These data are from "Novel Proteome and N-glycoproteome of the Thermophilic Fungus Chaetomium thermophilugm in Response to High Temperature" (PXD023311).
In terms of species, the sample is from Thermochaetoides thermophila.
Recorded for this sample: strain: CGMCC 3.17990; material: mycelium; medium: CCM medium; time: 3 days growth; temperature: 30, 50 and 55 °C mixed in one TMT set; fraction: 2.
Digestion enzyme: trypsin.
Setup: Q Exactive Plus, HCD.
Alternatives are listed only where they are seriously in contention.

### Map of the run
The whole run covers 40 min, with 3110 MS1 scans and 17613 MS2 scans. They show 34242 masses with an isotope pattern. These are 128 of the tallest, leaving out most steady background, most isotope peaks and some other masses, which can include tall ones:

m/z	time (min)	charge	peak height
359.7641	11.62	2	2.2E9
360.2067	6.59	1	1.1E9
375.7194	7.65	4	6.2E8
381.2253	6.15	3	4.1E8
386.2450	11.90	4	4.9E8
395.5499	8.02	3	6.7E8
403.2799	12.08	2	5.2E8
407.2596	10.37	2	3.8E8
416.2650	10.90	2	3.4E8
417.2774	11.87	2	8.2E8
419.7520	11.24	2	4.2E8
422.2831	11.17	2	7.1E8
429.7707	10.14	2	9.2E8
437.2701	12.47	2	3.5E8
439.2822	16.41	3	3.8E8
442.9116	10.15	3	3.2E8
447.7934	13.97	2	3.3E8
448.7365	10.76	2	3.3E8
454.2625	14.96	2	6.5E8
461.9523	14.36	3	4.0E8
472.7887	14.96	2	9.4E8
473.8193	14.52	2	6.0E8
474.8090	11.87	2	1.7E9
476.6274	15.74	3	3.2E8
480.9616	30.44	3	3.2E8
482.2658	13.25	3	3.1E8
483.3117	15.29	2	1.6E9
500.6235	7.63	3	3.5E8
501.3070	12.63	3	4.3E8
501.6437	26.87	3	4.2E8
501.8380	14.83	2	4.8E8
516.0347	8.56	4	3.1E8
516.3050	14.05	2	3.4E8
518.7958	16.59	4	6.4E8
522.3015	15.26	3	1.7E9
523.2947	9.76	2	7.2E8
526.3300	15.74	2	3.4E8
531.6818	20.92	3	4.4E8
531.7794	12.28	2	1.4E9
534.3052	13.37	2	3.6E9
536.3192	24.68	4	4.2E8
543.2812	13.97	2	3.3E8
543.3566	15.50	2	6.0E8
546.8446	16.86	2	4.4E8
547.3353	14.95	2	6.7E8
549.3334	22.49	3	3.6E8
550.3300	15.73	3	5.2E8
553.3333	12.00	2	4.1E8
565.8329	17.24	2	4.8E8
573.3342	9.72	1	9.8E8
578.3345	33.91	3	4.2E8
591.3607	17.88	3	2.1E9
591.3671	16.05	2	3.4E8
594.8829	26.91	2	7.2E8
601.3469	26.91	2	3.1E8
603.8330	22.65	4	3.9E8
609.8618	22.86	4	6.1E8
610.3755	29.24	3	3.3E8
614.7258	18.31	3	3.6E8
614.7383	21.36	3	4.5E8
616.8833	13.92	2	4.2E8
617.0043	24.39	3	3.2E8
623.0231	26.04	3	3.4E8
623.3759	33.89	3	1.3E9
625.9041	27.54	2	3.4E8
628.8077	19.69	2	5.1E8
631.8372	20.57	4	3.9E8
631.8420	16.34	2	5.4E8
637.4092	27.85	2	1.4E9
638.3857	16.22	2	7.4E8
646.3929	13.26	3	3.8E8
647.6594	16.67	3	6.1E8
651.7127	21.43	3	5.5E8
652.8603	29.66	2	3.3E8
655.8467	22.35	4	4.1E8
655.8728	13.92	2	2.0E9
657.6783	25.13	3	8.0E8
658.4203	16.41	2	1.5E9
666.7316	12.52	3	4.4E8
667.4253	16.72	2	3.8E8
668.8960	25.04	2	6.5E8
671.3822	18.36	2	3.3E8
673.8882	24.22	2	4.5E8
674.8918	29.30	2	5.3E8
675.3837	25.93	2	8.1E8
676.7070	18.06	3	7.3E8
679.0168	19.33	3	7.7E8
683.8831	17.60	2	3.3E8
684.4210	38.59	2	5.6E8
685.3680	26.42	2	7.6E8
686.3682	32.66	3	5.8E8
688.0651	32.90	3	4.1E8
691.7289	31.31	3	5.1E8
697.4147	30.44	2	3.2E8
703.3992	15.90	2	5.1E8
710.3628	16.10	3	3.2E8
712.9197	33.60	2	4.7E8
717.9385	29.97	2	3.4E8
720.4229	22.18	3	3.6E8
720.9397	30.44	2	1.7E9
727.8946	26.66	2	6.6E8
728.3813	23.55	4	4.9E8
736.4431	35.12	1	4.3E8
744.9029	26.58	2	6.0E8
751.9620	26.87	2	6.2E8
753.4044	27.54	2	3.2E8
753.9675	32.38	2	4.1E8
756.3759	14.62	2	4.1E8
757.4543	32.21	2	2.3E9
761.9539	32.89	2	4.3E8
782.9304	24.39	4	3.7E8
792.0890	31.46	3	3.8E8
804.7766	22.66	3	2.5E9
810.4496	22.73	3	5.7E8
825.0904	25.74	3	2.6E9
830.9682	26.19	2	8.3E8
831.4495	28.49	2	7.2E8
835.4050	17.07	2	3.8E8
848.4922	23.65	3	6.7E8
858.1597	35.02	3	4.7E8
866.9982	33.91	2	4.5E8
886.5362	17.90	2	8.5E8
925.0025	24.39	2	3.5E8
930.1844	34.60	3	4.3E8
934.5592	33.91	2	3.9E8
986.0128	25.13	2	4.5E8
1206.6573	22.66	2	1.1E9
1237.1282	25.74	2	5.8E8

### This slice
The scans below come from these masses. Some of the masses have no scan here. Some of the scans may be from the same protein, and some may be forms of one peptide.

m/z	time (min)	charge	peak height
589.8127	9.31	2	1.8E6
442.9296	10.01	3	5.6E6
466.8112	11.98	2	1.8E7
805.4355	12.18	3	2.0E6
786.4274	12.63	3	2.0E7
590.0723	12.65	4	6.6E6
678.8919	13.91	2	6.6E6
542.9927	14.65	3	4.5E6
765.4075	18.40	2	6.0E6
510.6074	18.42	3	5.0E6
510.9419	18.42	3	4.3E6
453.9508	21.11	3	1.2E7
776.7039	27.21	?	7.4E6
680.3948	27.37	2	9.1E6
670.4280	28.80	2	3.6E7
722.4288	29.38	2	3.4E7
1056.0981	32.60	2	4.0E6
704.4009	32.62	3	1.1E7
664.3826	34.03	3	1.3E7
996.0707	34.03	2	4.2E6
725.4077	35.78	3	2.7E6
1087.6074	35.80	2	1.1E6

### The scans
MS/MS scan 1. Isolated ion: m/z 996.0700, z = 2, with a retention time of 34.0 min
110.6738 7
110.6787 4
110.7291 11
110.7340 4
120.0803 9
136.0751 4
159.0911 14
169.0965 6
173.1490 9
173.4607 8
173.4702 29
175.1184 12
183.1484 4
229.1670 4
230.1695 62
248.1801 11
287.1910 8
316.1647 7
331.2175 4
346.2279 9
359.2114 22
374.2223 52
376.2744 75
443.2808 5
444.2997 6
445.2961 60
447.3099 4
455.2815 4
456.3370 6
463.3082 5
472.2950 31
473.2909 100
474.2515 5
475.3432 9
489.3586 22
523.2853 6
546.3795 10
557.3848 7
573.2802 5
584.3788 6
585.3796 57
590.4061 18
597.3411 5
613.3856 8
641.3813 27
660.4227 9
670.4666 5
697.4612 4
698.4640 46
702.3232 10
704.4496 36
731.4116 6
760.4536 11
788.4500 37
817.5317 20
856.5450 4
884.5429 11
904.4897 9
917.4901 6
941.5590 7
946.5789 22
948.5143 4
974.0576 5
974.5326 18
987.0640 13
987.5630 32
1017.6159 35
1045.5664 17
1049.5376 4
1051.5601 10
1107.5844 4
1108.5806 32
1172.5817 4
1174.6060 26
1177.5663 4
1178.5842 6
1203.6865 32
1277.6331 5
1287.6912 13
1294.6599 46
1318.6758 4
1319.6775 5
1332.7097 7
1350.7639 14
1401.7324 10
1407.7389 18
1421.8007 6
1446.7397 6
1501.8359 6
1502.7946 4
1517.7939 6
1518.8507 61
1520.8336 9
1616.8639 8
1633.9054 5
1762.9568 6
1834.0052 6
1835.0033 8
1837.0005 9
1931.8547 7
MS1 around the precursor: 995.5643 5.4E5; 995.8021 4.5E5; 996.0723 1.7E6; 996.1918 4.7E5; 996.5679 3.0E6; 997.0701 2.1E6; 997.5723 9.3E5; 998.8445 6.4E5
Sequences that fit: {"(tmt)-GSVPAFWAEINTLK(tmt)": "99%"}
Fragment ions: imm(F) = 120.08 | imm(W) = 159.09 | int(PA) = 169.10 | intact tag = 230.17 | b1 = 287.19 | int(PAF) = 316.16 | a2 = 346.23 | b2 = 374.22 | y1 = 376.27 | a3 = 445.30 | b3-H2O = 455.28 | b3 = 473.29 | y2 = 489.36 | int(PAFWA) = 573.28 | y3 = 590.41 | a5 = 613.39 | b5 = 641.38 | int(PAFWAE) = 702.32 | y4 = 704.45 | a6 = 760.45 | b6 = 788.45 | y5 = 817.53 | y6 = 946.58 | b7 = 974.53 | parent-H2O²⁺ = 987.06 | parent-NH3²⁺ = 987.56 | y7 = 1017.62 | b8 = 1045.57 | b9 = 1174.61 | y8 = 1203.69 | b10 = 1287.69 | y9 = 1350.76 | b11 = 1401.73 | y10 = 1421.80 | y11-NH3 = 1501.84 | b12 = 1502.79 | y11 = 1518.85

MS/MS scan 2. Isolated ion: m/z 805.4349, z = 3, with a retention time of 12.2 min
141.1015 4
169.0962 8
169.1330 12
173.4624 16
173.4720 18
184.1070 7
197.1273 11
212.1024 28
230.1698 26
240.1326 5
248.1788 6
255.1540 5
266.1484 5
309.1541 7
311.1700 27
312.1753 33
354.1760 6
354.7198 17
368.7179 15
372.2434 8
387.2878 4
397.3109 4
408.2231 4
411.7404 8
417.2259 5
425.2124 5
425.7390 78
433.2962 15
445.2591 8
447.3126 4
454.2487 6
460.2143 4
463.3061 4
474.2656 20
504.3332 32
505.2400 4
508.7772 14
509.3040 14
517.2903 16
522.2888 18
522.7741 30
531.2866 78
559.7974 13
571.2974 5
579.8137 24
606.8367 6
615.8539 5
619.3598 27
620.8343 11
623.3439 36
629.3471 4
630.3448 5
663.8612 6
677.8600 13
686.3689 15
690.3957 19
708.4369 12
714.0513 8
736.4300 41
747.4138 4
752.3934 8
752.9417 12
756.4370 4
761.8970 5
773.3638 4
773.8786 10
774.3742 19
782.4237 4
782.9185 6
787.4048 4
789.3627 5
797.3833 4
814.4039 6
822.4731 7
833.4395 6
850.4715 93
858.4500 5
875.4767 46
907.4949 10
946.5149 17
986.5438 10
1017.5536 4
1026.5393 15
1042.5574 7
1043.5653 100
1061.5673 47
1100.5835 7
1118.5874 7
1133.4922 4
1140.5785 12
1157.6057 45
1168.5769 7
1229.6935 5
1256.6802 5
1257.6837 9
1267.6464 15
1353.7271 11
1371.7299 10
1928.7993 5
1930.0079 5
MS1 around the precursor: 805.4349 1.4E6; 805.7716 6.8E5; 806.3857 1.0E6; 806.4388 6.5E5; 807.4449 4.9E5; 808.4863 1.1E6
Sequences that fit: {"(tmt)-AAHNINPNPVNPAANAD(cam)AK(tmt)": "65%"}
Fragment ions: int(PA-CO) = 141.10 | int(PA) = 169.10 | int(PV-CO) = 169.13 | int(NP-CO) = 184.11 | int(PV) = 197.13 | int(NP) = 212.10 | intact tag = 230.17 | int(PAA) = 240.13 | b3²⁺ = 255.15 | int(PNP) = 309.15 | int(NPV) = 311.17 | b4²⁺ = 312.18 | int(NPAA) = 354.18 | b5²⁺ = 368.72 | b2 = 372.24 | int(PNPV) = 408.22 | b6-NH3²⁺ = 417.23 | int(NPVN) = 425.21 | b6²⁺ = 425.74 | y2 = 447.31 | b7²⁺ = 474.27 | b3 = 509.30 | y8²⁺ = 522.29 | b8-NH3²⁺ = 522.77 | b8²⁺ = 531.29 | b9-NH3²⁺ = 571.30 | b9²⁺ = 579.81 | y3 = 619.36 | b10-NH3²⁺ = 620.83 | b4 = 623.34 | b10²⁺ = 629.35 | b11-NH3²⁺ = 677.86 | b11²⁺ = 686.37 | y4 = 690.40 | a5 = 708.44 | b5 = 736.43 | b13-NH3²⁺ = 761.90 | y13²⁺ = 782.92 | a6 = 822.47 | b6-NH3 = 833.44 | b6 = 850.47 | y6-NH3 = 858.45 | y6 = 875.48 | y7 = 946.51 | y8-NH3 = 1026.54 | y8 = 1043.57 | b8 = 1061.57 | y9-NH3 = 1140.58 | y9 = 1157.61 | a10 = 1229.69 | y10 = 1256.68 | b10 = 1257.68 | y11 = 1353.73 | b11 = 1371.73

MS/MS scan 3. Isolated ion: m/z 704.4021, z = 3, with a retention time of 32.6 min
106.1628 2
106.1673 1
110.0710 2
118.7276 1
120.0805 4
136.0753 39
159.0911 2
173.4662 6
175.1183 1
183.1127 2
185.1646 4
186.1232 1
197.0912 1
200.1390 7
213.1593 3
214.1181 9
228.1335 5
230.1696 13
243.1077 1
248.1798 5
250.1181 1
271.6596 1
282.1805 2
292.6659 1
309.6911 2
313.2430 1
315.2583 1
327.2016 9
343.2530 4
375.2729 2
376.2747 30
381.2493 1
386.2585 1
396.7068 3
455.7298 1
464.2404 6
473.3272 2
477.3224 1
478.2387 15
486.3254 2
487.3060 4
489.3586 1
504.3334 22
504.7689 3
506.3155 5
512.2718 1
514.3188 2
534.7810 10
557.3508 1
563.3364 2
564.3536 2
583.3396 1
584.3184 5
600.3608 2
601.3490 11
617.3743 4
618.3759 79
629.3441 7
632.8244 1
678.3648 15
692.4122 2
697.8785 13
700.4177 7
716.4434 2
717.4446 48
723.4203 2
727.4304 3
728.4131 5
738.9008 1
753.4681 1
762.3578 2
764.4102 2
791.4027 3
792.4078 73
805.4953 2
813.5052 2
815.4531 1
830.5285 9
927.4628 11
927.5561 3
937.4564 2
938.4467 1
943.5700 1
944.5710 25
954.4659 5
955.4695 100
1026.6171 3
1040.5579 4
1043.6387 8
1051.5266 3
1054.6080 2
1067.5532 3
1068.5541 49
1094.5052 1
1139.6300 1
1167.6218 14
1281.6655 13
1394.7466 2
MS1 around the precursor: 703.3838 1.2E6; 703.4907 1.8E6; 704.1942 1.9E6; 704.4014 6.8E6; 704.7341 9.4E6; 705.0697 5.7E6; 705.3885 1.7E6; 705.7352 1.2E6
Sequences that fit: {"(tmt)-LYGDNYLVNLVNQK(tmt)": "99%"}
Fragment ions: imm(Y) = 136.08 | int(LV-CO) = 185.16 | int(VN-CO) = 186.12 | int(NL-CO) = 200.14 | int(LV) = 213.16 | int(VN) = 214.12 | int(NL) = 228.13 | intact tag = 230.17 | int(NQ) = 243.11 | y3²⁺ = 309.69 | a1 = 315.26 | int(LVN) = 327.20 | b1 = 343.25 | y1 = 376.27 | y2-H2O = 486.33 | y2-NH3 = 487.31 | y2 = 504.33 | b2 = 506.32 | b3 = 563.34 | y3-H2O = 600.36 | y3-NH3 = 601.35 | y3 = 618.38 | b4 = 678.36 | y4-NH3 = 700.42 | y4 = 717.44 | a5 = 764.41 | b5 = 792.41 | y5-NH3 = 813.51 | y5 = 830.53 | b6-H2O = 937.46 | b6-NH3 = 938.45 | y6 = 944.57 | b6 = 955.47 | y7-NH3 = 1026.62 | a7 = 1040.56 | y7 = 1043.64 | b7-NH3 = 1051.53 | b7 = 1068.55 | a8 = 1139.63 | b8 = 1167.62 | b9 = 1281.67 | b10 = 1394.75

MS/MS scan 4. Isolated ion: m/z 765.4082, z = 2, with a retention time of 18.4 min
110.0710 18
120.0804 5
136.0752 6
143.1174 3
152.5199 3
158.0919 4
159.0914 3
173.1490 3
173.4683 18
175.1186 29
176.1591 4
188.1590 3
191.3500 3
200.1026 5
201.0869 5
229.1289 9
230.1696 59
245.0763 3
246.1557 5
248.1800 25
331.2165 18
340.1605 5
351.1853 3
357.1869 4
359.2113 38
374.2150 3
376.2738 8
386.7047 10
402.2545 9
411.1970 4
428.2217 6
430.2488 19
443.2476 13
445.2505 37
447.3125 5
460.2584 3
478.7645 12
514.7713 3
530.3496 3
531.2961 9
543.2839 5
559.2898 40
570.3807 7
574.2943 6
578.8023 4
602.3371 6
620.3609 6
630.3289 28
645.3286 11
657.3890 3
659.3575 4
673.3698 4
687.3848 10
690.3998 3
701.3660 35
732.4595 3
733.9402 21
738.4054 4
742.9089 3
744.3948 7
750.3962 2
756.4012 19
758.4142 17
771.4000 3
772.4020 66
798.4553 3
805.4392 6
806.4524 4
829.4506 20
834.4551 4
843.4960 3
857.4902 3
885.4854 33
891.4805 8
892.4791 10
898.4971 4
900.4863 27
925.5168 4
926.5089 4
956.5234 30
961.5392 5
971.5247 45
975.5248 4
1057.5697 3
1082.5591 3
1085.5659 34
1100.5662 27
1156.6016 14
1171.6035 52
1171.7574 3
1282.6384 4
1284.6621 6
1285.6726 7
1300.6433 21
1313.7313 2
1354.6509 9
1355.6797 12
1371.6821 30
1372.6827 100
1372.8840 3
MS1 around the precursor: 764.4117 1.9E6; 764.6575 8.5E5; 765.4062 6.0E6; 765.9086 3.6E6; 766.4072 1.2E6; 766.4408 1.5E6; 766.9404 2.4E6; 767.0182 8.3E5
Sequences that fit: {"(tmt)-EAEAAALAEAQAR": "99%"}
Fragment ions: y1-NH3 = 158.09 | y1 = 175.12 | int(AQ) = 200.10 | int(AE) = 201.09 | y2-NH3 = 229.13 | intact tag = 230.17 | y2 = 246.16 | a1 = 331.22 | y3-NH3 = 357.19 | b1 = 359.21 | y3 = 374.22 | a2 = 402.25 | y4-NH3 = 428.22 | b2 = 430.25 | y4 = 445.25 | a3 = 531.30 | b3 = 559.29 | y5 = 574.29 | a4 = 602.34 | b4 = 630.33 | y6 = 645.33 | a5 = 673.37 | b5 = 701.37 | parent-H2O²⁺ = 756.40 | y7 = 758.41 | b6 = 772.40 | y8 = 829.45 | a7 = 857.49 | b7 = 885.49 | y9 = 900.49 | b8 = 956.52 | y10 = 971.52 | a9 = 1057.57 | y11-H2O = 1082.56 | b9 = 1085.57 | y11 = 1100.57 | b10 = 1156.60 | y12 = 1171.60 | b11 = 1284.66 | b11+i = 1285.67

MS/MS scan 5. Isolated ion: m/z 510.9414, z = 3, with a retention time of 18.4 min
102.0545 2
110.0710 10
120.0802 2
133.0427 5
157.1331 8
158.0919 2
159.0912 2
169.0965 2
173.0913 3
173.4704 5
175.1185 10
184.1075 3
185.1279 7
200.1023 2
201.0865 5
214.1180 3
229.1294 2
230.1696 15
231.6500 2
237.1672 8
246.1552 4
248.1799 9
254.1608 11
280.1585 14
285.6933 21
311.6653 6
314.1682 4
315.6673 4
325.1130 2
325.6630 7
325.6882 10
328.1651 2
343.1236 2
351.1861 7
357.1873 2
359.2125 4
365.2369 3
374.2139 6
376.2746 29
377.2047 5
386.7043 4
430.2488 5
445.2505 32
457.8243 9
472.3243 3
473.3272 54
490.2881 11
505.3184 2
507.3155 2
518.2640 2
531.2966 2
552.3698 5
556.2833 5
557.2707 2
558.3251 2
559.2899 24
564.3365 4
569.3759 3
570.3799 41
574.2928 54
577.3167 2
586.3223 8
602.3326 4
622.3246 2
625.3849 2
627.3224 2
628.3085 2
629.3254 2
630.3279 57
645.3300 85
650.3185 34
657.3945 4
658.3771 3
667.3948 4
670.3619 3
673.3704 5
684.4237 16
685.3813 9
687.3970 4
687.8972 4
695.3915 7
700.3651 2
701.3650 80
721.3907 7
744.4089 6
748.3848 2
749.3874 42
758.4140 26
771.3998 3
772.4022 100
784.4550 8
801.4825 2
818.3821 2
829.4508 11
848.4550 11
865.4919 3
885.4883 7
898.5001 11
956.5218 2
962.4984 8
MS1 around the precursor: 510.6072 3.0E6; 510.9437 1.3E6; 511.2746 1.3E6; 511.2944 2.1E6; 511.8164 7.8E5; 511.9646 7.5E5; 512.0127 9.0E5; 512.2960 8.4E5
Sequences that fit: {"(tmt)-EAEAAALAEAQAR isolated at M+1": "99%"}
Fragment ions: imm(E) = 102.05 | int(AL-CO) = 157.13 | y1-NH3 = 158.09 | int(AE-CO) = 173.09 | y1 = 175.12 | int(AL) = 185.13 | int(AQ) = 200.10 | int(AE) = 201.09 | int(AAA) = 214.12 | y2-NH3 = 229.13 | intact tag = 230.17 | y2 = 246.16 | int(LAE) = 314.17 | y3-NH3 = 357.19 | b1 = 359.21 | y3 = 374.21 | b2 = 430.25 | y4 = 445.25 | a3 = 531.30 | y5-H2O = 556.28 | y5-NH3 = 557.27 | b3 = 559.29 | y5 = 574.29 | a4 = 602.33 | y6-H2O = 627.32 | y6-NH3 = 628.31 | b4 = 630.33 | y6 = 645.33 | a5 = 673.37 | b5 = 701.37 | a6 = 744.41 | y7 = 758.41 | b6 = 772.40 | y8 = 829.45 | b7 = 885.49 | b8 = 956.52

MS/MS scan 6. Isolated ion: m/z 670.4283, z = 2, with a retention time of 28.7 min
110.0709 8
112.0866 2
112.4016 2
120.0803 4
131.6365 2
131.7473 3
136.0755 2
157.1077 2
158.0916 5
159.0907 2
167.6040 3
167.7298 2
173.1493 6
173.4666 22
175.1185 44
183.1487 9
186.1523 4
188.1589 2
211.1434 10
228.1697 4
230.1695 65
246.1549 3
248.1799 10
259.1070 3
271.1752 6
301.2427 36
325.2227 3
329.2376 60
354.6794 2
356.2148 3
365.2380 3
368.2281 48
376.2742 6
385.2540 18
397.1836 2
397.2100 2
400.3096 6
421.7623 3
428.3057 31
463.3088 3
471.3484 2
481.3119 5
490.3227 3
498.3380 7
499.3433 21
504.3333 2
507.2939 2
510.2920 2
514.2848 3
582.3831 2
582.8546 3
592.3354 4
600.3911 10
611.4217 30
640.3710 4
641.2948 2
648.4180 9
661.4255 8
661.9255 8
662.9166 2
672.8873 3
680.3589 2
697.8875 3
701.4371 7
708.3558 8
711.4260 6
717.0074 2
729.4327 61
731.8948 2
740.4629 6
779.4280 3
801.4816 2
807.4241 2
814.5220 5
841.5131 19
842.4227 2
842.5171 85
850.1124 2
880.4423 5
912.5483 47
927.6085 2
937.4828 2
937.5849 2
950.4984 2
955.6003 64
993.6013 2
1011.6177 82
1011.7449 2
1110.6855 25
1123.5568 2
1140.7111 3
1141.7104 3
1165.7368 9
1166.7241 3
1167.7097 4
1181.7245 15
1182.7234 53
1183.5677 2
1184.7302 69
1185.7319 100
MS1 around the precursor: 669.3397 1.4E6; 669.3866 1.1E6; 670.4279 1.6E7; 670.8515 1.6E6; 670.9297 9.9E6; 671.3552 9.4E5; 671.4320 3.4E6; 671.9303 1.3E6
Sequences that fit: {"(tmt)-VVATELLPLR": "99%"}
Fragment ions: imm(R-NH3) = 112.09 | y1-H2O = 157.11 | y1-NH3 = 158.09 | y1 = 175.12 | int(LP-CO) = 183.15 | int(LP) = 211.14 | intact tag = 230.17 | y2-NH3 = 271.18 | a1 = 301.24 | b1 = 329.24 | int(ELL) = 356.21 | y3-NH3 = 368.23 | y3 = 385.25 | a2 = 400.31 | b2 = 428.31 | a3 = 471.35 | y4-NH3 = 481.31 | y4 = 498.34 | b3 = 499.34 | b4-H2O = 582.38 | b4 = 600.39 | y5 = 611.42 | parent-H2O²⁺ = 661.43 | parent-H2O²⁺+i = 661.93 | a5 = 701.44 | b5-H2O = 711.43 | b5 = 729.43 | y6 = 740.46 | a6 = 814.52 | y7 = 841.51 | b6 = 842.52 | y8 = 912.55 | a7 = 927.61 | b7-H2O = 937.58 | b7 = 955.60 | y9-H2O = 993.60 | y9 = 1011.62 | b9 = 1165.74

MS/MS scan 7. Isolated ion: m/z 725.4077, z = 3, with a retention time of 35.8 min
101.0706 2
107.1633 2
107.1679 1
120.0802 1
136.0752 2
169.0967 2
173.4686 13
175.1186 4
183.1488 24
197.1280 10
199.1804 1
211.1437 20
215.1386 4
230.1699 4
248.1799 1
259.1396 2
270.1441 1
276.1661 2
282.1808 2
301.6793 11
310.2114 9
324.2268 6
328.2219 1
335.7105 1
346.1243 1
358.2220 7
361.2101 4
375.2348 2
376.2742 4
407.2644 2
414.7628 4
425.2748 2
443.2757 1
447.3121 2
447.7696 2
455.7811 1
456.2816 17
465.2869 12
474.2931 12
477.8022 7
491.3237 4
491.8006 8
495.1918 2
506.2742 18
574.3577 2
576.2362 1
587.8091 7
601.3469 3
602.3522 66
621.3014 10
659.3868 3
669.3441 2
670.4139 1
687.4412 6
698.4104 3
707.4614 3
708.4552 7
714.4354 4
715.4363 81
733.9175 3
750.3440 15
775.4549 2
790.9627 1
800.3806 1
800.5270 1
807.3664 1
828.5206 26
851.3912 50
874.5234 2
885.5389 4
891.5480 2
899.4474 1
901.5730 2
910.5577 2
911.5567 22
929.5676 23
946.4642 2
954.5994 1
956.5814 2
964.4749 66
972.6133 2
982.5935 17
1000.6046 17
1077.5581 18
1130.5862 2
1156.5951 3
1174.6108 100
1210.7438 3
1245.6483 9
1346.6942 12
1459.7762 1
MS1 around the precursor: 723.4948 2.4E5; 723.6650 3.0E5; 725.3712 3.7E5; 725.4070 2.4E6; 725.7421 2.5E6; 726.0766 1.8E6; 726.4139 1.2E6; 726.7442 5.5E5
Sequences that fit: {"(tmt)-MLQLLTAPIITEDMVTR": "99%"}
Fragment ions: imm(Q) = 101.07 | int(AP) = 169.10 | y1 = 175.12 | int(PI-CO) = 183.15 | int(LT-H2O) = 197.13 | int(PI) = 211.14 | int(LT) = 215.14 | intact tag = 230.17 | y2-NH3 = 259.14 | int(TAP) = 270.14 | y2 = 276.17 | int(API) = 282.18 | int(LLT-H2O) = 310.21 | int(PII) = 324.23 | int(LLT) = 328.22 | int(TED) = 346.12 | b1 = 361.21 | y3 = 375.23 | int(PIIT) = 425.27 | b2-H2O = 456.28 | b2 = 474.29 | y4 = 506.27 | a3 = 574.36 | y10²⁺ = 587.81 | b3 = 602.35 | y5 = 621.30 | int(PIITED) = 669.34 | a4 = 687.44 | b4-NH3 = 698.41 | b4 = 715.44 | y6 = 750.34 | a5 = 800.53 | b5 = 828.52 | y7 = 851.39 | a6 = 901.57 | b6-H2O = 911.56 | b6 = 929.57 | y8-H2O = 946.46 | y8 = 964.47 | a7 = 972.61 | b7-H2O = 982.59 | b7 = 1000.60 | y9 = 1077.56 | y10-H2O = 1156.60 | y10 = 1174.61 | b9 = 1210.74 | y11 = 1245.65 | y12 = 1346.69 | y13 = 1459.78

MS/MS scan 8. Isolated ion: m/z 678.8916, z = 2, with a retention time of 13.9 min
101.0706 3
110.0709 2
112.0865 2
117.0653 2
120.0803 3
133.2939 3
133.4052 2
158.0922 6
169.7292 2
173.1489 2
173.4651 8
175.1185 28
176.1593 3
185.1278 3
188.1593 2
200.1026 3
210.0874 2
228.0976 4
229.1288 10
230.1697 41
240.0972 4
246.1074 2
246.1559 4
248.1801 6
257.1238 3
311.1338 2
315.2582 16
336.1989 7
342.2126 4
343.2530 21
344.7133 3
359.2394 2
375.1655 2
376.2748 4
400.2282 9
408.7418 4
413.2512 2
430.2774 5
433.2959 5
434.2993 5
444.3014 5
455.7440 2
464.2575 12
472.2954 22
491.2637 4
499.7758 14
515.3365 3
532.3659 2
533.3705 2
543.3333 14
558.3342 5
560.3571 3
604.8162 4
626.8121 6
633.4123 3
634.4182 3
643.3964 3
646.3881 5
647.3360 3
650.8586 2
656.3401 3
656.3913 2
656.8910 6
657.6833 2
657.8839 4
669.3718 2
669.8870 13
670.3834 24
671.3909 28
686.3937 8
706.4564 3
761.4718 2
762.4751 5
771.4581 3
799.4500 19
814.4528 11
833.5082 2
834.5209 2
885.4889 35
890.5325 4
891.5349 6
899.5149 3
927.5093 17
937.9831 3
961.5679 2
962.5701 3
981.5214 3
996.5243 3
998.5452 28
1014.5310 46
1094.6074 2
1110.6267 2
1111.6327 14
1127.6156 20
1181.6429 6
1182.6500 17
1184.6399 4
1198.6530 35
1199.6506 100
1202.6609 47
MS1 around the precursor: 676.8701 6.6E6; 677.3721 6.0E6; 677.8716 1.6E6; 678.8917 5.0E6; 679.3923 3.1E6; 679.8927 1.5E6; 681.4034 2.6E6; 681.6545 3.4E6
Sequences that fit: {"(tmt)-LEAQQQALAR": "99%"}
Fragment ions: imm(Q) = 101.07 | imm(R-NH3) = 112.09 | y1-NH3 = 158.09 | y1 = 175.12 | int(AL) = 185.13 | int(AQ) = 200.10 | y2-NH3 = 229.13 | intact tag = 230.17 | y2 = 246.16 | int(QQ) = 257.12 | a1 = 315.26 | y3-NH3 = 342.21 | b1 = 343.25 | y3 = 359.24 | y4-NH3 = 413.25 | y4 = 430.28 | a2 = 444.30 | b2 = 472.30 | a3 = 515.34 | b3 = 543.33 | y5 = 558.33 | a4 = 643.40 | y6-NH3 = 669.37 | parent-H2O²⁺ = 669.89 | parent-NH3²⁺ = 670.38 | b4 = 671.39 | y6 = 686.39 | a5 = 771.46 | b5 = 799.45 | y7 = 814.45 | y8 = 885.49 | a6 = 899.51 | b6 = 927.51 | b7-NH3 = 981.52 | y9-H2O = 996.52 | b7 = 998.55 | y9 = 1014.53 | b8-NH3 = 1094.61 | b8 = 1111.63

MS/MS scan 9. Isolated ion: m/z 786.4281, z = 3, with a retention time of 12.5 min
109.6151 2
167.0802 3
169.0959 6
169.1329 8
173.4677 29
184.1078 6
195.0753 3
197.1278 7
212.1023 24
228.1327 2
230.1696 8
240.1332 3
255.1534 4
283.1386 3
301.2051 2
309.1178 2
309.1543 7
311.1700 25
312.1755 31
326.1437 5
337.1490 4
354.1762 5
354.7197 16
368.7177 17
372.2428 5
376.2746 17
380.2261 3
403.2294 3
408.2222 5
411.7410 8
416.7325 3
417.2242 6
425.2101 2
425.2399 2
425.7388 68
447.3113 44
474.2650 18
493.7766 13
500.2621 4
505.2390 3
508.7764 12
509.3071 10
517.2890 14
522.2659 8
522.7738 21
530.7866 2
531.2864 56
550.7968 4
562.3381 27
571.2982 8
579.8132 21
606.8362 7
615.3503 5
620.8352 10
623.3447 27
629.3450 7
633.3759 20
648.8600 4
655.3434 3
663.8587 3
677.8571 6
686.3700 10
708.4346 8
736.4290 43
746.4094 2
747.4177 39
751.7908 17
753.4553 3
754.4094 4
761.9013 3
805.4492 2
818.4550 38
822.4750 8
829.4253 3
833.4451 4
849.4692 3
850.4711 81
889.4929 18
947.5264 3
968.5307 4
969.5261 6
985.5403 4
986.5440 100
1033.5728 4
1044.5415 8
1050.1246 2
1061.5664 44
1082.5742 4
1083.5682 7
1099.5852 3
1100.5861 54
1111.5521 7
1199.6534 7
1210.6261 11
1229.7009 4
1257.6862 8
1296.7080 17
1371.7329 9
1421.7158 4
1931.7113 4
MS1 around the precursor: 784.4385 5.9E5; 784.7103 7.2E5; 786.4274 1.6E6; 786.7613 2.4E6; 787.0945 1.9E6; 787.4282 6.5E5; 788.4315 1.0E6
Sequences that fit: {"(tmt)-AAHNINPNPVNPAANADAK(tmt)": "99%"}
Fragment ions: int(PA) = 169.10 | int(PV-CO) = 169.13 | int(NP-CO) = 184.11 | int(PV) = 197.13 | int(NP) = 212.10 | int(NI) = 228.13 | intact tag = 230.17 | int(PAA) = 240.13 | b3²⁺ = 255.15 | int(NPA) = 283.14 | b1 = 301.21 | int(PNP) = 309.15 | int(NPV) = 311.17 | b4²⁺ = 312.18 | int(NPN) = 326.14 | int(NPAA) = 354.18 | b5²⁺ = 368.72 | b2 = 372.24 | y1 = 376.27 | int(PNPV) = 408.22 | b6-H2O²⁺ = 416.73 | b6-NH3²⁺ = 417.22 | int(NPVN) = 425.21 | b6²⁺ = 425.74 | y2 = 447.31 | b7²⁺ = 474.27 | y8²⁺ = 493.78 | b3 = 509.31 | int(PNPVN) = 522.27 | b8-NH3²⁺ = 522.77 | b8²⁺ = 531.29 | y9²⁺ = 550.80 | y3 = 562.34 | b9-NH3²⁺ = 571.30 | b9²⁺ = 579.81 | b10-NH3²⁺ = 620.84 | b4 = 623.34 | b10²⁺ = 629.35 | y4 = 633.38 | y11²⁺ = 648.86 | b11-NH3²⁺ = 677.86 | b11²⁺ = 686.37 | a5 = 708.43 | b5 = 736.43 | y5 = 747.42 | y13²⁺ = 754.41 | b13-NH3²⁺ = 761.90 | y6 = 818.46 | a6 = 822.48 | b6-NH3 = 833.45 | b6 = 850.47 | y7 = 889.49 | b7 = 947.53 | y8-H2O = 968.53 | y8-NH3 = 969.53 | y8 = 986.54 | a8 = 1033.57 | b8-NH3 = 1044.54 | b8 = 1061.57 | y9-H2O = 1082.57 | y9-NH3 = 1083.57 | y9 = 1100.59 | y10 = 1199.65 | b10 = 1257.69 | y11 = 1296.71 | b11 = 1371.73

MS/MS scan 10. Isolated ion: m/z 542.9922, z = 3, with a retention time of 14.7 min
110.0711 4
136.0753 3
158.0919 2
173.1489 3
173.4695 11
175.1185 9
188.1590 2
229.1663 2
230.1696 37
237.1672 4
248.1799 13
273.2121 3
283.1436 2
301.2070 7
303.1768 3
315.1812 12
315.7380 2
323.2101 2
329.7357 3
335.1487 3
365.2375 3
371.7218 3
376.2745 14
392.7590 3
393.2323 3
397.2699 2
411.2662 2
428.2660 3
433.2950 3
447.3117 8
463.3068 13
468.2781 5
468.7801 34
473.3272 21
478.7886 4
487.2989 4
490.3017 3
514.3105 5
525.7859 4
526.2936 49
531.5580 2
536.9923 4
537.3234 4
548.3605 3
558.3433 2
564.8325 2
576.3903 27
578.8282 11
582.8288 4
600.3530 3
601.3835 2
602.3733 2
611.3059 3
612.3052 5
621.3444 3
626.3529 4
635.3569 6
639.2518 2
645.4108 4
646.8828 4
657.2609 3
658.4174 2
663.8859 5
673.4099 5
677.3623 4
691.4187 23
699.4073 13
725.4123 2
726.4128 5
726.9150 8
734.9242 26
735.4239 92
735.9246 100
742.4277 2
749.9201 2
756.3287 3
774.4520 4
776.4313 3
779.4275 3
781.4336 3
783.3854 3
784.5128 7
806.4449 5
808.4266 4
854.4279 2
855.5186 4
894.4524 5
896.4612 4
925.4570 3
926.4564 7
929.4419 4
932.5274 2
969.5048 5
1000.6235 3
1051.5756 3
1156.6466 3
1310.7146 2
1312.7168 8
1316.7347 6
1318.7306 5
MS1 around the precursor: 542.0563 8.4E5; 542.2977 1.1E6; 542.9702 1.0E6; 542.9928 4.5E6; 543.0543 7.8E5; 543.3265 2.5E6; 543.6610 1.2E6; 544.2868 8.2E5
Sequences that fit: {"(tmt)-AK(tmt)YDDLSK(tmt)": "99%"}
Fragment ions: imm(Y) = 136.08 | intact tag = 230.17 | a1 = 273.21 | b1 = 301.21 | b2²⁺ = 329.74 | y1 = 376.27 | b3²⁺ = 411.27 | y2 = 463.31 | b4²⁺ = 468.78 | b5²⁺ = 526.29 | parent-H2O³⁺ = 536.99 | parent-H2O³⁺+i = 537.32 | y3 = 576.39 | b7²⁺ = 626.35 | y7²⁺ = 663.89 | y4-H2O = 673.41 | y4 = 691.42 | y5 = 806.44 | y6 = 969.50 | b5 = 1051.58

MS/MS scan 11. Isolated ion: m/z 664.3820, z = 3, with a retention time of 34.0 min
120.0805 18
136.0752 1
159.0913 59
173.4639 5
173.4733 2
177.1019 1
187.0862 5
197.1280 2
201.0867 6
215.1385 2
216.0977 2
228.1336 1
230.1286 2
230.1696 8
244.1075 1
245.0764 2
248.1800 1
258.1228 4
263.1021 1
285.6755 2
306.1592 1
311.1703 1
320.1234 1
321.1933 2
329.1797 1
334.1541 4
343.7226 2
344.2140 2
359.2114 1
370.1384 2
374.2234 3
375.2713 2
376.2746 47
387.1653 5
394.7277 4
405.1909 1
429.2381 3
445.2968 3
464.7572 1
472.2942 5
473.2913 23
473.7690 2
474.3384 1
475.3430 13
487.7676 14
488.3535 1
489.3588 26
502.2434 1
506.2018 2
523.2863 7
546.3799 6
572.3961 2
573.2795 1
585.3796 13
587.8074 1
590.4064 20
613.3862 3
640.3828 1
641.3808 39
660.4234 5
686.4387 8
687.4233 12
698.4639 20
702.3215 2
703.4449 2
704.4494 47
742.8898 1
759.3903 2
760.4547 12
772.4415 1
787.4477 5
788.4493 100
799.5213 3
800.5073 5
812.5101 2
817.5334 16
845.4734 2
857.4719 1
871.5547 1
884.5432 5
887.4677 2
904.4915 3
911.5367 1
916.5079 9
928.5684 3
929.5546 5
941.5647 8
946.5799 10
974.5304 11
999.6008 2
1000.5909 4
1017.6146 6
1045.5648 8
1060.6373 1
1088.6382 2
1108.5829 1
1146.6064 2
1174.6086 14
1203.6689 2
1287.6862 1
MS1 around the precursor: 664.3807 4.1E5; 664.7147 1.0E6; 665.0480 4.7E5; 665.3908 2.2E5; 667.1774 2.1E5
The same neutral mass as scan 1, at another charge and at about the same time. Shared peaks include that scan's b10, y1, y2, y3, y4, y5, y6 and y7.
Sequences that fit: {"(tmt)-GSVPAFWAEINTLK(tmt)": "99%"}
Fragment ions: imm(F) = 120.08 | imm(W) = 159.09 | int(VP) = 197.13 | int(AE) = 201.09 | int(TL) = 215.14 | int(NT) = 216.10 | int(IN) = 228.13 | int(WA-CO) = 230.13 | intact tag = 230.17 | int(WA) = 258.12 | int(FW-CO) = 306.16 | int(INT-H2O) = 311.17 | int(INT) = 329.18 | int(FW) = 334.15 | y4-H2O²⁺ = 343.72 | y4-NH3²⁺ = 344.21 | b2 = 374.22 | y1 = 376.27 | int(WAE) = 387.17 | int(AFW) = 405.19 | a3 = 445.30 | b3 = 473.29 | y2 = 489.36 | int(PAFW) = 502.24 | y3-H2O = 572.40 | int(PAFWA) = 573.28 | y3 = 590.41 | a5 = 613.39 | b5 = 641.38 | y4-H2O = 686.44 | y4-NH3 = 687.42 | int(PAFWAE) = 702.32 | y4 = 704.45 | a6 = 760.45 | b6 = 788.45 | y5-H2O = 799.52 | y5-NH3 = 800.51 | y5 = 817.53 | y6-H2O = 928.57 | y6-NH3 = 929.55 | y6 = 946.58 | b7 = 974.53 | y7-H2O = 999.60 | y7-NH3 = 1000.59 | y7 = 1017.61 | b8 = 1045.56 | a9 = 1146.61 | b9 = 1174.61 | b10 = 1287.69

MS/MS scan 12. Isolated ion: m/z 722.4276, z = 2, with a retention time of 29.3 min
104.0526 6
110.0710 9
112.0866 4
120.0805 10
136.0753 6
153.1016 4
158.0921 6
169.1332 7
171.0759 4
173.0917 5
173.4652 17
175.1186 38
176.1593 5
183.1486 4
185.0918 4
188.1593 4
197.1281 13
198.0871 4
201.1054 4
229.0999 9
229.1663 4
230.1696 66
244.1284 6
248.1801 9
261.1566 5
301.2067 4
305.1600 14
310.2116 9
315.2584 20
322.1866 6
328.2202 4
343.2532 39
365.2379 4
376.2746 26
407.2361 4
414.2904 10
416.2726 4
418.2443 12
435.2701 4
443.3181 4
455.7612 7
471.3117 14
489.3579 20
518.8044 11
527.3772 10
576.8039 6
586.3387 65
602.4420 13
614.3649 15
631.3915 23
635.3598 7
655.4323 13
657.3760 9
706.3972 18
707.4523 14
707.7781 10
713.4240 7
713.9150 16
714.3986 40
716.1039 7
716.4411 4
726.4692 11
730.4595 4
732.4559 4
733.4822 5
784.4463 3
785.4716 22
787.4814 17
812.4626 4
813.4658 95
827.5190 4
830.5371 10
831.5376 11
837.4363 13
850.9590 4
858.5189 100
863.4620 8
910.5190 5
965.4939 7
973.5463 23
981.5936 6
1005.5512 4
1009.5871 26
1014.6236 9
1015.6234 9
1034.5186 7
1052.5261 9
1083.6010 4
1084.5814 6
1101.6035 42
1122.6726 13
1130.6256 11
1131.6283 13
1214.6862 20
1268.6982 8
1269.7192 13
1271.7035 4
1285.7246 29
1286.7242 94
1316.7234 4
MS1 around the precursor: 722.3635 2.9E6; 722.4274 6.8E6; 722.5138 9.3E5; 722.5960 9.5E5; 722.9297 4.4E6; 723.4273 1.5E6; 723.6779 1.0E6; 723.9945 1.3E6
Sequences that fit: {"(tmt)-LQDAGVPVLFR": "99%"}
Fragment ions: imm(R-NH3) = 112.09 | imm(F) = 120.08 | y1-NH3 = 158.09 | int(VP-CO) = 169.13 | y1 = 175.12 | int(VP) = 197.13 | intact tag = 230.17 | y2-NH3 = 305.16 | int(PVL) = 310.21 | a1 = 315.26 | y2 = 322.19 | b1 = 343.25 | y3-NH3 = 418.24 | y3 = 435.27 | a2 = 443.32 | b2 = 471.31 | b3 = 586.34 | y5-NH3 = 614.36 | y5 = 631.39 | b4 = 657.38 | parent-H2O²⁺ = 713.42 | parent-NH3²⁺ = 713.92 | b5 = 714.40 | y6 = 730.46 | a6 = 785.47 | y7 = 787.48 | b6 = 813.47 | y8 = 858.52 | b7 = 910.52 | y9 = 973.55 | a8 = 981.59 | b8 = 1009.59 | y10-H2O = 1083.60 | y10-NH3 = 1084.58 | y10 = 1101.60 | b9 = 1122.67

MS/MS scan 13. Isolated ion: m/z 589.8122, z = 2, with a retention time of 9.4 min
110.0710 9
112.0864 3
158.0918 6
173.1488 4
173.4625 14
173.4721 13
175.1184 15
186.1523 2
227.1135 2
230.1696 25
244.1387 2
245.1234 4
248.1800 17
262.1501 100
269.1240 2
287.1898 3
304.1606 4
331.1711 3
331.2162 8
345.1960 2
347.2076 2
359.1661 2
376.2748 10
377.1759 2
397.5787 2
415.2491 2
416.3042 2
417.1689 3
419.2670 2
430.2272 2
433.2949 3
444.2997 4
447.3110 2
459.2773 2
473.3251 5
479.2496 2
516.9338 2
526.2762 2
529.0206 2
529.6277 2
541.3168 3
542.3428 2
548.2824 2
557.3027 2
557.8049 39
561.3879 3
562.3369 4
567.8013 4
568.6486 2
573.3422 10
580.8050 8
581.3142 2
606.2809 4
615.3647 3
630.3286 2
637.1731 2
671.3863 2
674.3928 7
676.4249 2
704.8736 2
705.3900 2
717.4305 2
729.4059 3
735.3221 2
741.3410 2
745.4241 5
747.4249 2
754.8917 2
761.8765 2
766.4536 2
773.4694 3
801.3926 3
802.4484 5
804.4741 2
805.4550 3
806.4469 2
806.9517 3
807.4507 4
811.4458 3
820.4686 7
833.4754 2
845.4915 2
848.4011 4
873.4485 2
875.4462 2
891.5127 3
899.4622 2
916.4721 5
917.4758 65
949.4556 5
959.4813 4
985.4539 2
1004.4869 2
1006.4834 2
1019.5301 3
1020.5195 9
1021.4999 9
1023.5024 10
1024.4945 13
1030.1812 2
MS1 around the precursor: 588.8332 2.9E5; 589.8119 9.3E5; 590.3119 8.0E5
Sequences that fit: {"(tmt)-TIETAGN(deam)SR": "99%"}
Fragment ions: imm(R-NH3) = 112.09 | y1-NH3 = 158.09 | y1 = 175.12 | intact tag = 230.17 | y2-H2O = 244.14 | y2-NH3 = 245.12 | y2 = 262.15 | b1 = 331.22 | y3-H2O = 359.17 | y3 = 377.18 | a2 = 416.30 | y4-NH3 = 417.17 | b2 = 444.30 | b3 = 573.34 | parent-H2O²⁺ = 580.81 | y6 = 606.28 | b4 = 674.39 | a5 = 717.43 | y7 = 735.32 | b5 = 745.42 | b6 = 802.45 | y8 = 848.40 | b7-H2O = 899.46 | b7 = 917.48

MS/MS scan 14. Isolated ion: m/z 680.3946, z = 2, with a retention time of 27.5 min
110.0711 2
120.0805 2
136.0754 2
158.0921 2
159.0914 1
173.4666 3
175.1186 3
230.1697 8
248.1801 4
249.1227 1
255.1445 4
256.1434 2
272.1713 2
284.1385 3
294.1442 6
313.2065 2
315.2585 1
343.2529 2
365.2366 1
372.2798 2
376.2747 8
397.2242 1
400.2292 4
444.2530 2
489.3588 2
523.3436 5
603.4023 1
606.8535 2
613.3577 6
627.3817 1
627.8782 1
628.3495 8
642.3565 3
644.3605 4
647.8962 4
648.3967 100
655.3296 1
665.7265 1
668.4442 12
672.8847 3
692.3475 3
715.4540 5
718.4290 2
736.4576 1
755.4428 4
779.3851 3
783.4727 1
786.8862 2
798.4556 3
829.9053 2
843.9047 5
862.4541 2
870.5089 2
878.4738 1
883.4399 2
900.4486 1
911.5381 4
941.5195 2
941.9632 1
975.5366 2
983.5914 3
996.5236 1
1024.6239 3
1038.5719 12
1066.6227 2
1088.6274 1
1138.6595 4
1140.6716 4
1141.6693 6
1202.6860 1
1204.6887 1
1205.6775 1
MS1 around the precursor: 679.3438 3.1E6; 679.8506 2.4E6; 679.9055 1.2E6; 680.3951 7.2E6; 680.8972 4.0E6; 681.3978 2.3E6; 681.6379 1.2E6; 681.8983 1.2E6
Sequences that fit: {"(tmt)-M(ox)LSDLGLLPR": "90%"}
Fragment ions: y1-NH3 = 158.09 | y1 = 175.12 | intact tag = 230.17 | y2-NH3 = 255.14 | y2 = 272.17 | b4-CH4SO = 628.35 | parent-CH4SO²⁺ = 648.40 | y6 = 668.44 | b4 = 692.35 | y7 = 783.47 | b6-CH4SO = 798.46 | b6 = 862.45 | y8 = 870.51 | b7-CH4SO = 911.54 | b7 = 975.54 | y9 = 983.59 | b8-CH4SO = 1024.62 | b8 = 1088.63

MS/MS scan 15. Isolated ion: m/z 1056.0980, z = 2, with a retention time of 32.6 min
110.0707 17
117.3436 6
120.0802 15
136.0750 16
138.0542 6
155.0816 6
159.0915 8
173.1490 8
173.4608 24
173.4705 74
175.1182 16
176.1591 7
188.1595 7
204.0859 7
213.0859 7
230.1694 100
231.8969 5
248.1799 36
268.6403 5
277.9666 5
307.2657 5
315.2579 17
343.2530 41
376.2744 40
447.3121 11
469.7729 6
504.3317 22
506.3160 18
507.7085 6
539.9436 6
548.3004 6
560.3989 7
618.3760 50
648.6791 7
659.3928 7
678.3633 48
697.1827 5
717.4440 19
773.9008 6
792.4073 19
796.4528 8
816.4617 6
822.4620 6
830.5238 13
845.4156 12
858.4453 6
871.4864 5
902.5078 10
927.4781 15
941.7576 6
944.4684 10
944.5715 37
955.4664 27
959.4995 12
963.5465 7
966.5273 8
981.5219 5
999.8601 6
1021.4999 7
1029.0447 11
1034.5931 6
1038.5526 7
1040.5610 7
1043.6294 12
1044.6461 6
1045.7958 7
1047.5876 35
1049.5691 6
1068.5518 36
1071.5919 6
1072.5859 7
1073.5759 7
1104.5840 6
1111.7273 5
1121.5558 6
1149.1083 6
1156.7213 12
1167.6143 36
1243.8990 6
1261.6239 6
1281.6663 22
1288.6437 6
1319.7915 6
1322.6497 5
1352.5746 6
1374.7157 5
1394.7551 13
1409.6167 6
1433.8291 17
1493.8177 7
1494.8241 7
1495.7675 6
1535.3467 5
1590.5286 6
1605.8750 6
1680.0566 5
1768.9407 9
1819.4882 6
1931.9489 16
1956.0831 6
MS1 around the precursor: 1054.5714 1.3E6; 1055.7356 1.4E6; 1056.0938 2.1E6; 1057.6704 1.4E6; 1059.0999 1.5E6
The same neutral mass as scan 3, in a different charge state and at about the same time. The peaks in common include scan 3's b10, y1, y2, y3, y4, y5, y6 and y7.
Sequences that fit: {"(tmt)-LYGDNYLVNLVNQK(tmt)": "99%"}
Fragment ions: imm(Y) = 136.08 | intact tag = 230.17 | a1 = 315.26 | b1 = 343.25 | y1 = 376.27 | y2 = 504.33 | b2 = 506.32 | y3 = 618.38 | b4 = 678.36 | y4 = 717.44 | b5 = 792.41 | y5 = 830.52 | a6 = 927.48 | y6 = 944.57 | b6 = 955.47 | a7 = 1040.56 | y7 = 1043.63 | parent-NH3²⁺ = 1047.59 | b7 = 1068.55 | y8 = 1156.72 | b8 = 1167.61 | b9 = 1281.67 | y9 = 1319.79 | b10 = 1394.76 | y10 = 1433.83 | b11 = 1493.82 | b11+i = 1494.82 | y12 = 1605.88 | y13 = 1768.94

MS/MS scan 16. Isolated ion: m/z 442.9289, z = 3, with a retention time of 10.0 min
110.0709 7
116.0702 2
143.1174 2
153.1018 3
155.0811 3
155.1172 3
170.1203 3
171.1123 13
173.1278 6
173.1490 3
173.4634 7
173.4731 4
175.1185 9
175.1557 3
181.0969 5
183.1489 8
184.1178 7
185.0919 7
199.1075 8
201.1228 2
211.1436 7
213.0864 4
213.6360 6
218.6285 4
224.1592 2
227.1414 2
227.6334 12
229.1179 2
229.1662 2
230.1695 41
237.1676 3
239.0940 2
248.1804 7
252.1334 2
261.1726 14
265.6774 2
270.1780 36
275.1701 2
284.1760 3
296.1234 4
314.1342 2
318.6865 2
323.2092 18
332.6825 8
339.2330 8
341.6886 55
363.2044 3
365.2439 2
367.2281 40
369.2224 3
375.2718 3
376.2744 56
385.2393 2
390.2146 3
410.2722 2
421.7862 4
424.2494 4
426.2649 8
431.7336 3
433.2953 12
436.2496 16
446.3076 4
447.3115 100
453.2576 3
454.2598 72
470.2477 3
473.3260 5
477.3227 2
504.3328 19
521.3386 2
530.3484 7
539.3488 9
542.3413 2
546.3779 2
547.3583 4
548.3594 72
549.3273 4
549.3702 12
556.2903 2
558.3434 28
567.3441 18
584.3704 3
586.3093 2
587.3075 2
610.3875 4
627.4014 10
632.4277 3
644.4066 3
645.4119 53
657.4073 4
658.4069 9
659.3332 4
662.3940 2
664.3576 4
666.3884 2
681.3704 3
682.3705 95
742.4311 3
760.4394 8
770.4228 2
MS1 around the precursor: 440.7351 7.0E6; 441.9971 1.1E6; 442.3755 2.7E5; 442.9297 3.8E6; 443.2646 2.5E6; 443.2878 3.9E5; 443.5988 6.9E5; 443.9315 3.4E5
Sequences that fit: {"(tmt)-HSIDPTAK(tmt)": "99%"}
Fragment ions: imm(H) = 110.07 | int(PT-CO) = 171.11 | int(SI-CO) = 173.13 | int(PT-H2O) = 181.10 | b1²⁺ = 184.12 | int(DP-CO) = 185.09 | int(PT) = 199.11 | int(SI) = 201.12 | int(DP) = 213.09 | b2-H2O²⁺ = 218.63 | y2²⁺ = 224.16 | b2²⁺ = 227.63 | int(ID) = 229.12 | intact tag = 230.17 | y3-H2O²⁺ = 265.68 | b3-H2O²⁺ = 275.17 | b3²⁺ = 284.18 | int(DPT-H2O) = 296.12 | int(DPT) = 314.13 | y4²⁺ = 323.21 | b4-H2O²⁺ = 332.68 | a1 = 339.23 | b4²⁺ = 341.69 | b1 = 367.23 | y1 = 376.27 | b5²⁺ = 390.21 | a2 = 426.26 | b6-H2O²⁺ = 431.73 | b2-H2O = 436.25 | y2 = 447.31 | b2 = 454.26 | y3-H2O = 530.35 | a3 = 539.35 | y3 = 548.36 | b3-H2O = 549.33 | b3 = 567.34 | y4-H2O = 627.40 | y4 = 645.41 | b4-H2O = 664.36 | b4 = 682.37 | y5-H2O = 742.43 | y5 = 760.44

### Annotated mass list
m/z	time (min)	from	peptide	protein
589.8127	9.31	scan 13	(tmt)-TIETAGN(deam)SR	Putative recessive suppressor of secretory protein (G0SHY3)
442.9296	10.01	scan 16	(tmt)-HSIDPTAK(tmt)	Protein kinase domain-containing protein (G0S7N3)
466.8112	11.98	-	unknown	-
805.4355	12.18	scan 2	(tmt)-AAHNINPNPVNPAANAD(cam)AK(tmt) (uncertain)	Uncharacterized protein (G0S0U0), if the peptide is right
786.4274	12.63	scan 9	(tmt)-AAHNINPNPVNPAANADAK(tmt)	Uncharacterized protein (G0S0U0)
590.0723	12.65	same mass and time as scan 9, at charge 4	(tmt)-AAHNINPNPVNPAANADAK(tmt)	Uncharacterized protein (G0S0U0)
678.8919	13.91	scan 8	(tmt)-LEAQQQALAR	Ubiquitin-like domain-containing protein (G0SGL0)
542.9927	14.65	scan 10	(tmt)-AK(tmt)YDDLSK(tmt)	Protein kinase domain-containing protein (G0S7N3)
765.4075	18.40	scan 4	(tmt)-EAEAAALAEAQAR	Ubiquitin-like domain-containing protein (G0SGL0)
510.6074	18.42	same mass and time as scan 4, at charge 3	(tmt)-EAEAAALAEAQAR	Ubiquitin-like domain-containing protein (G0SGL0)
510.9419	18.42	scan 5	(tmt)-EAEAAALAEAQAR isolated at M+1	Ubiquitin-like domain-containing protein (G0SGL0)
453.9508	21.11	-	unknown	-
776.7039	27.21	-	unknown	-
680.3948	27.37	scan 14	(tmt)-M(ox)LSDLGLLPR	Putative recessive suppressor of secretory protein (G0SHY3)
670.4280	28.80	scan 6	(tmt)-VVATELLPLR	Putative recessive suppressor of secretory protein (G0SHY3)
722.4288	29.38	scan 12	(tmt)-LQDAGVPVLFR	Uncharacterized protein (G0S0U0)
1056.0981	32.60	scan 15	(tmt)-LYGDNYLVNLVNQK(tmt)	Putative recessive suppressor of secretory protein (G0SHY3)
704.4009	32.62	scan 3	(tmt)-LYGDNYLVNLVNQK(tmt)	Putative recessive suppressor of secretory protein (G0SHY3)
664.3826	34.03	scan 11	(tmt)-GSVPAFWAEINTLK(tmt)	Putative recessive suppressor of secretory protein (G0SHY3)
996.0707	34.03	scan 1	(tmt)-GSVPAFWAEINTLK(tmt)	Putative recessive suppressor of secretory protein (G0SHY3)
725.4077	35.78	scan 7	(tmt)-MLQLLTAPIITEDMVTR	Protein kinase domain-containing protein (G0S7N3)
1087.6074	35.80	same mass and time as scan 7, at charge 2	(tmt)-MLQLLTAPIITEDMVTR	Protein kinase domain-containing protein (G0S7N3)

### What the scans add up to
- Scans 1, 3, 6, 11, 13, 14 and 15: 5 peptides of Putative recessive suppressor of secretory protein (CTHT_0073800, G0SHY3, Chaetomium thermophilum). These scans cover residues 93-102, 284-297, 324-337, 375-383 and 482-491 of its 718 residues.
- Scans 4, 5 and 8: 2 peptides of Ubiquitin-like domain-containing protein (CTHT_0066710, G0SGL0, Chaetomium thermophilum). These scans cover residues 346-355 and 428-440 of its 869 residues.
- Scans 7, 10 and 16: 3 peptides of Protein kinase domain-containing protein (CTHT_0036940, G0S7N3, Chaetomium thermophilum). These scans cover residues 178-194 and 224-239 of its 676 residues.
- Scans 9 and 12: 2 peptides of Uncharacterized protein (CTHT_0011220, G0S0U0, Chaetomium thermophilum). These scans cover residues 152-170 and 304-314 of its 461 residues. Scan 2 may belong here too.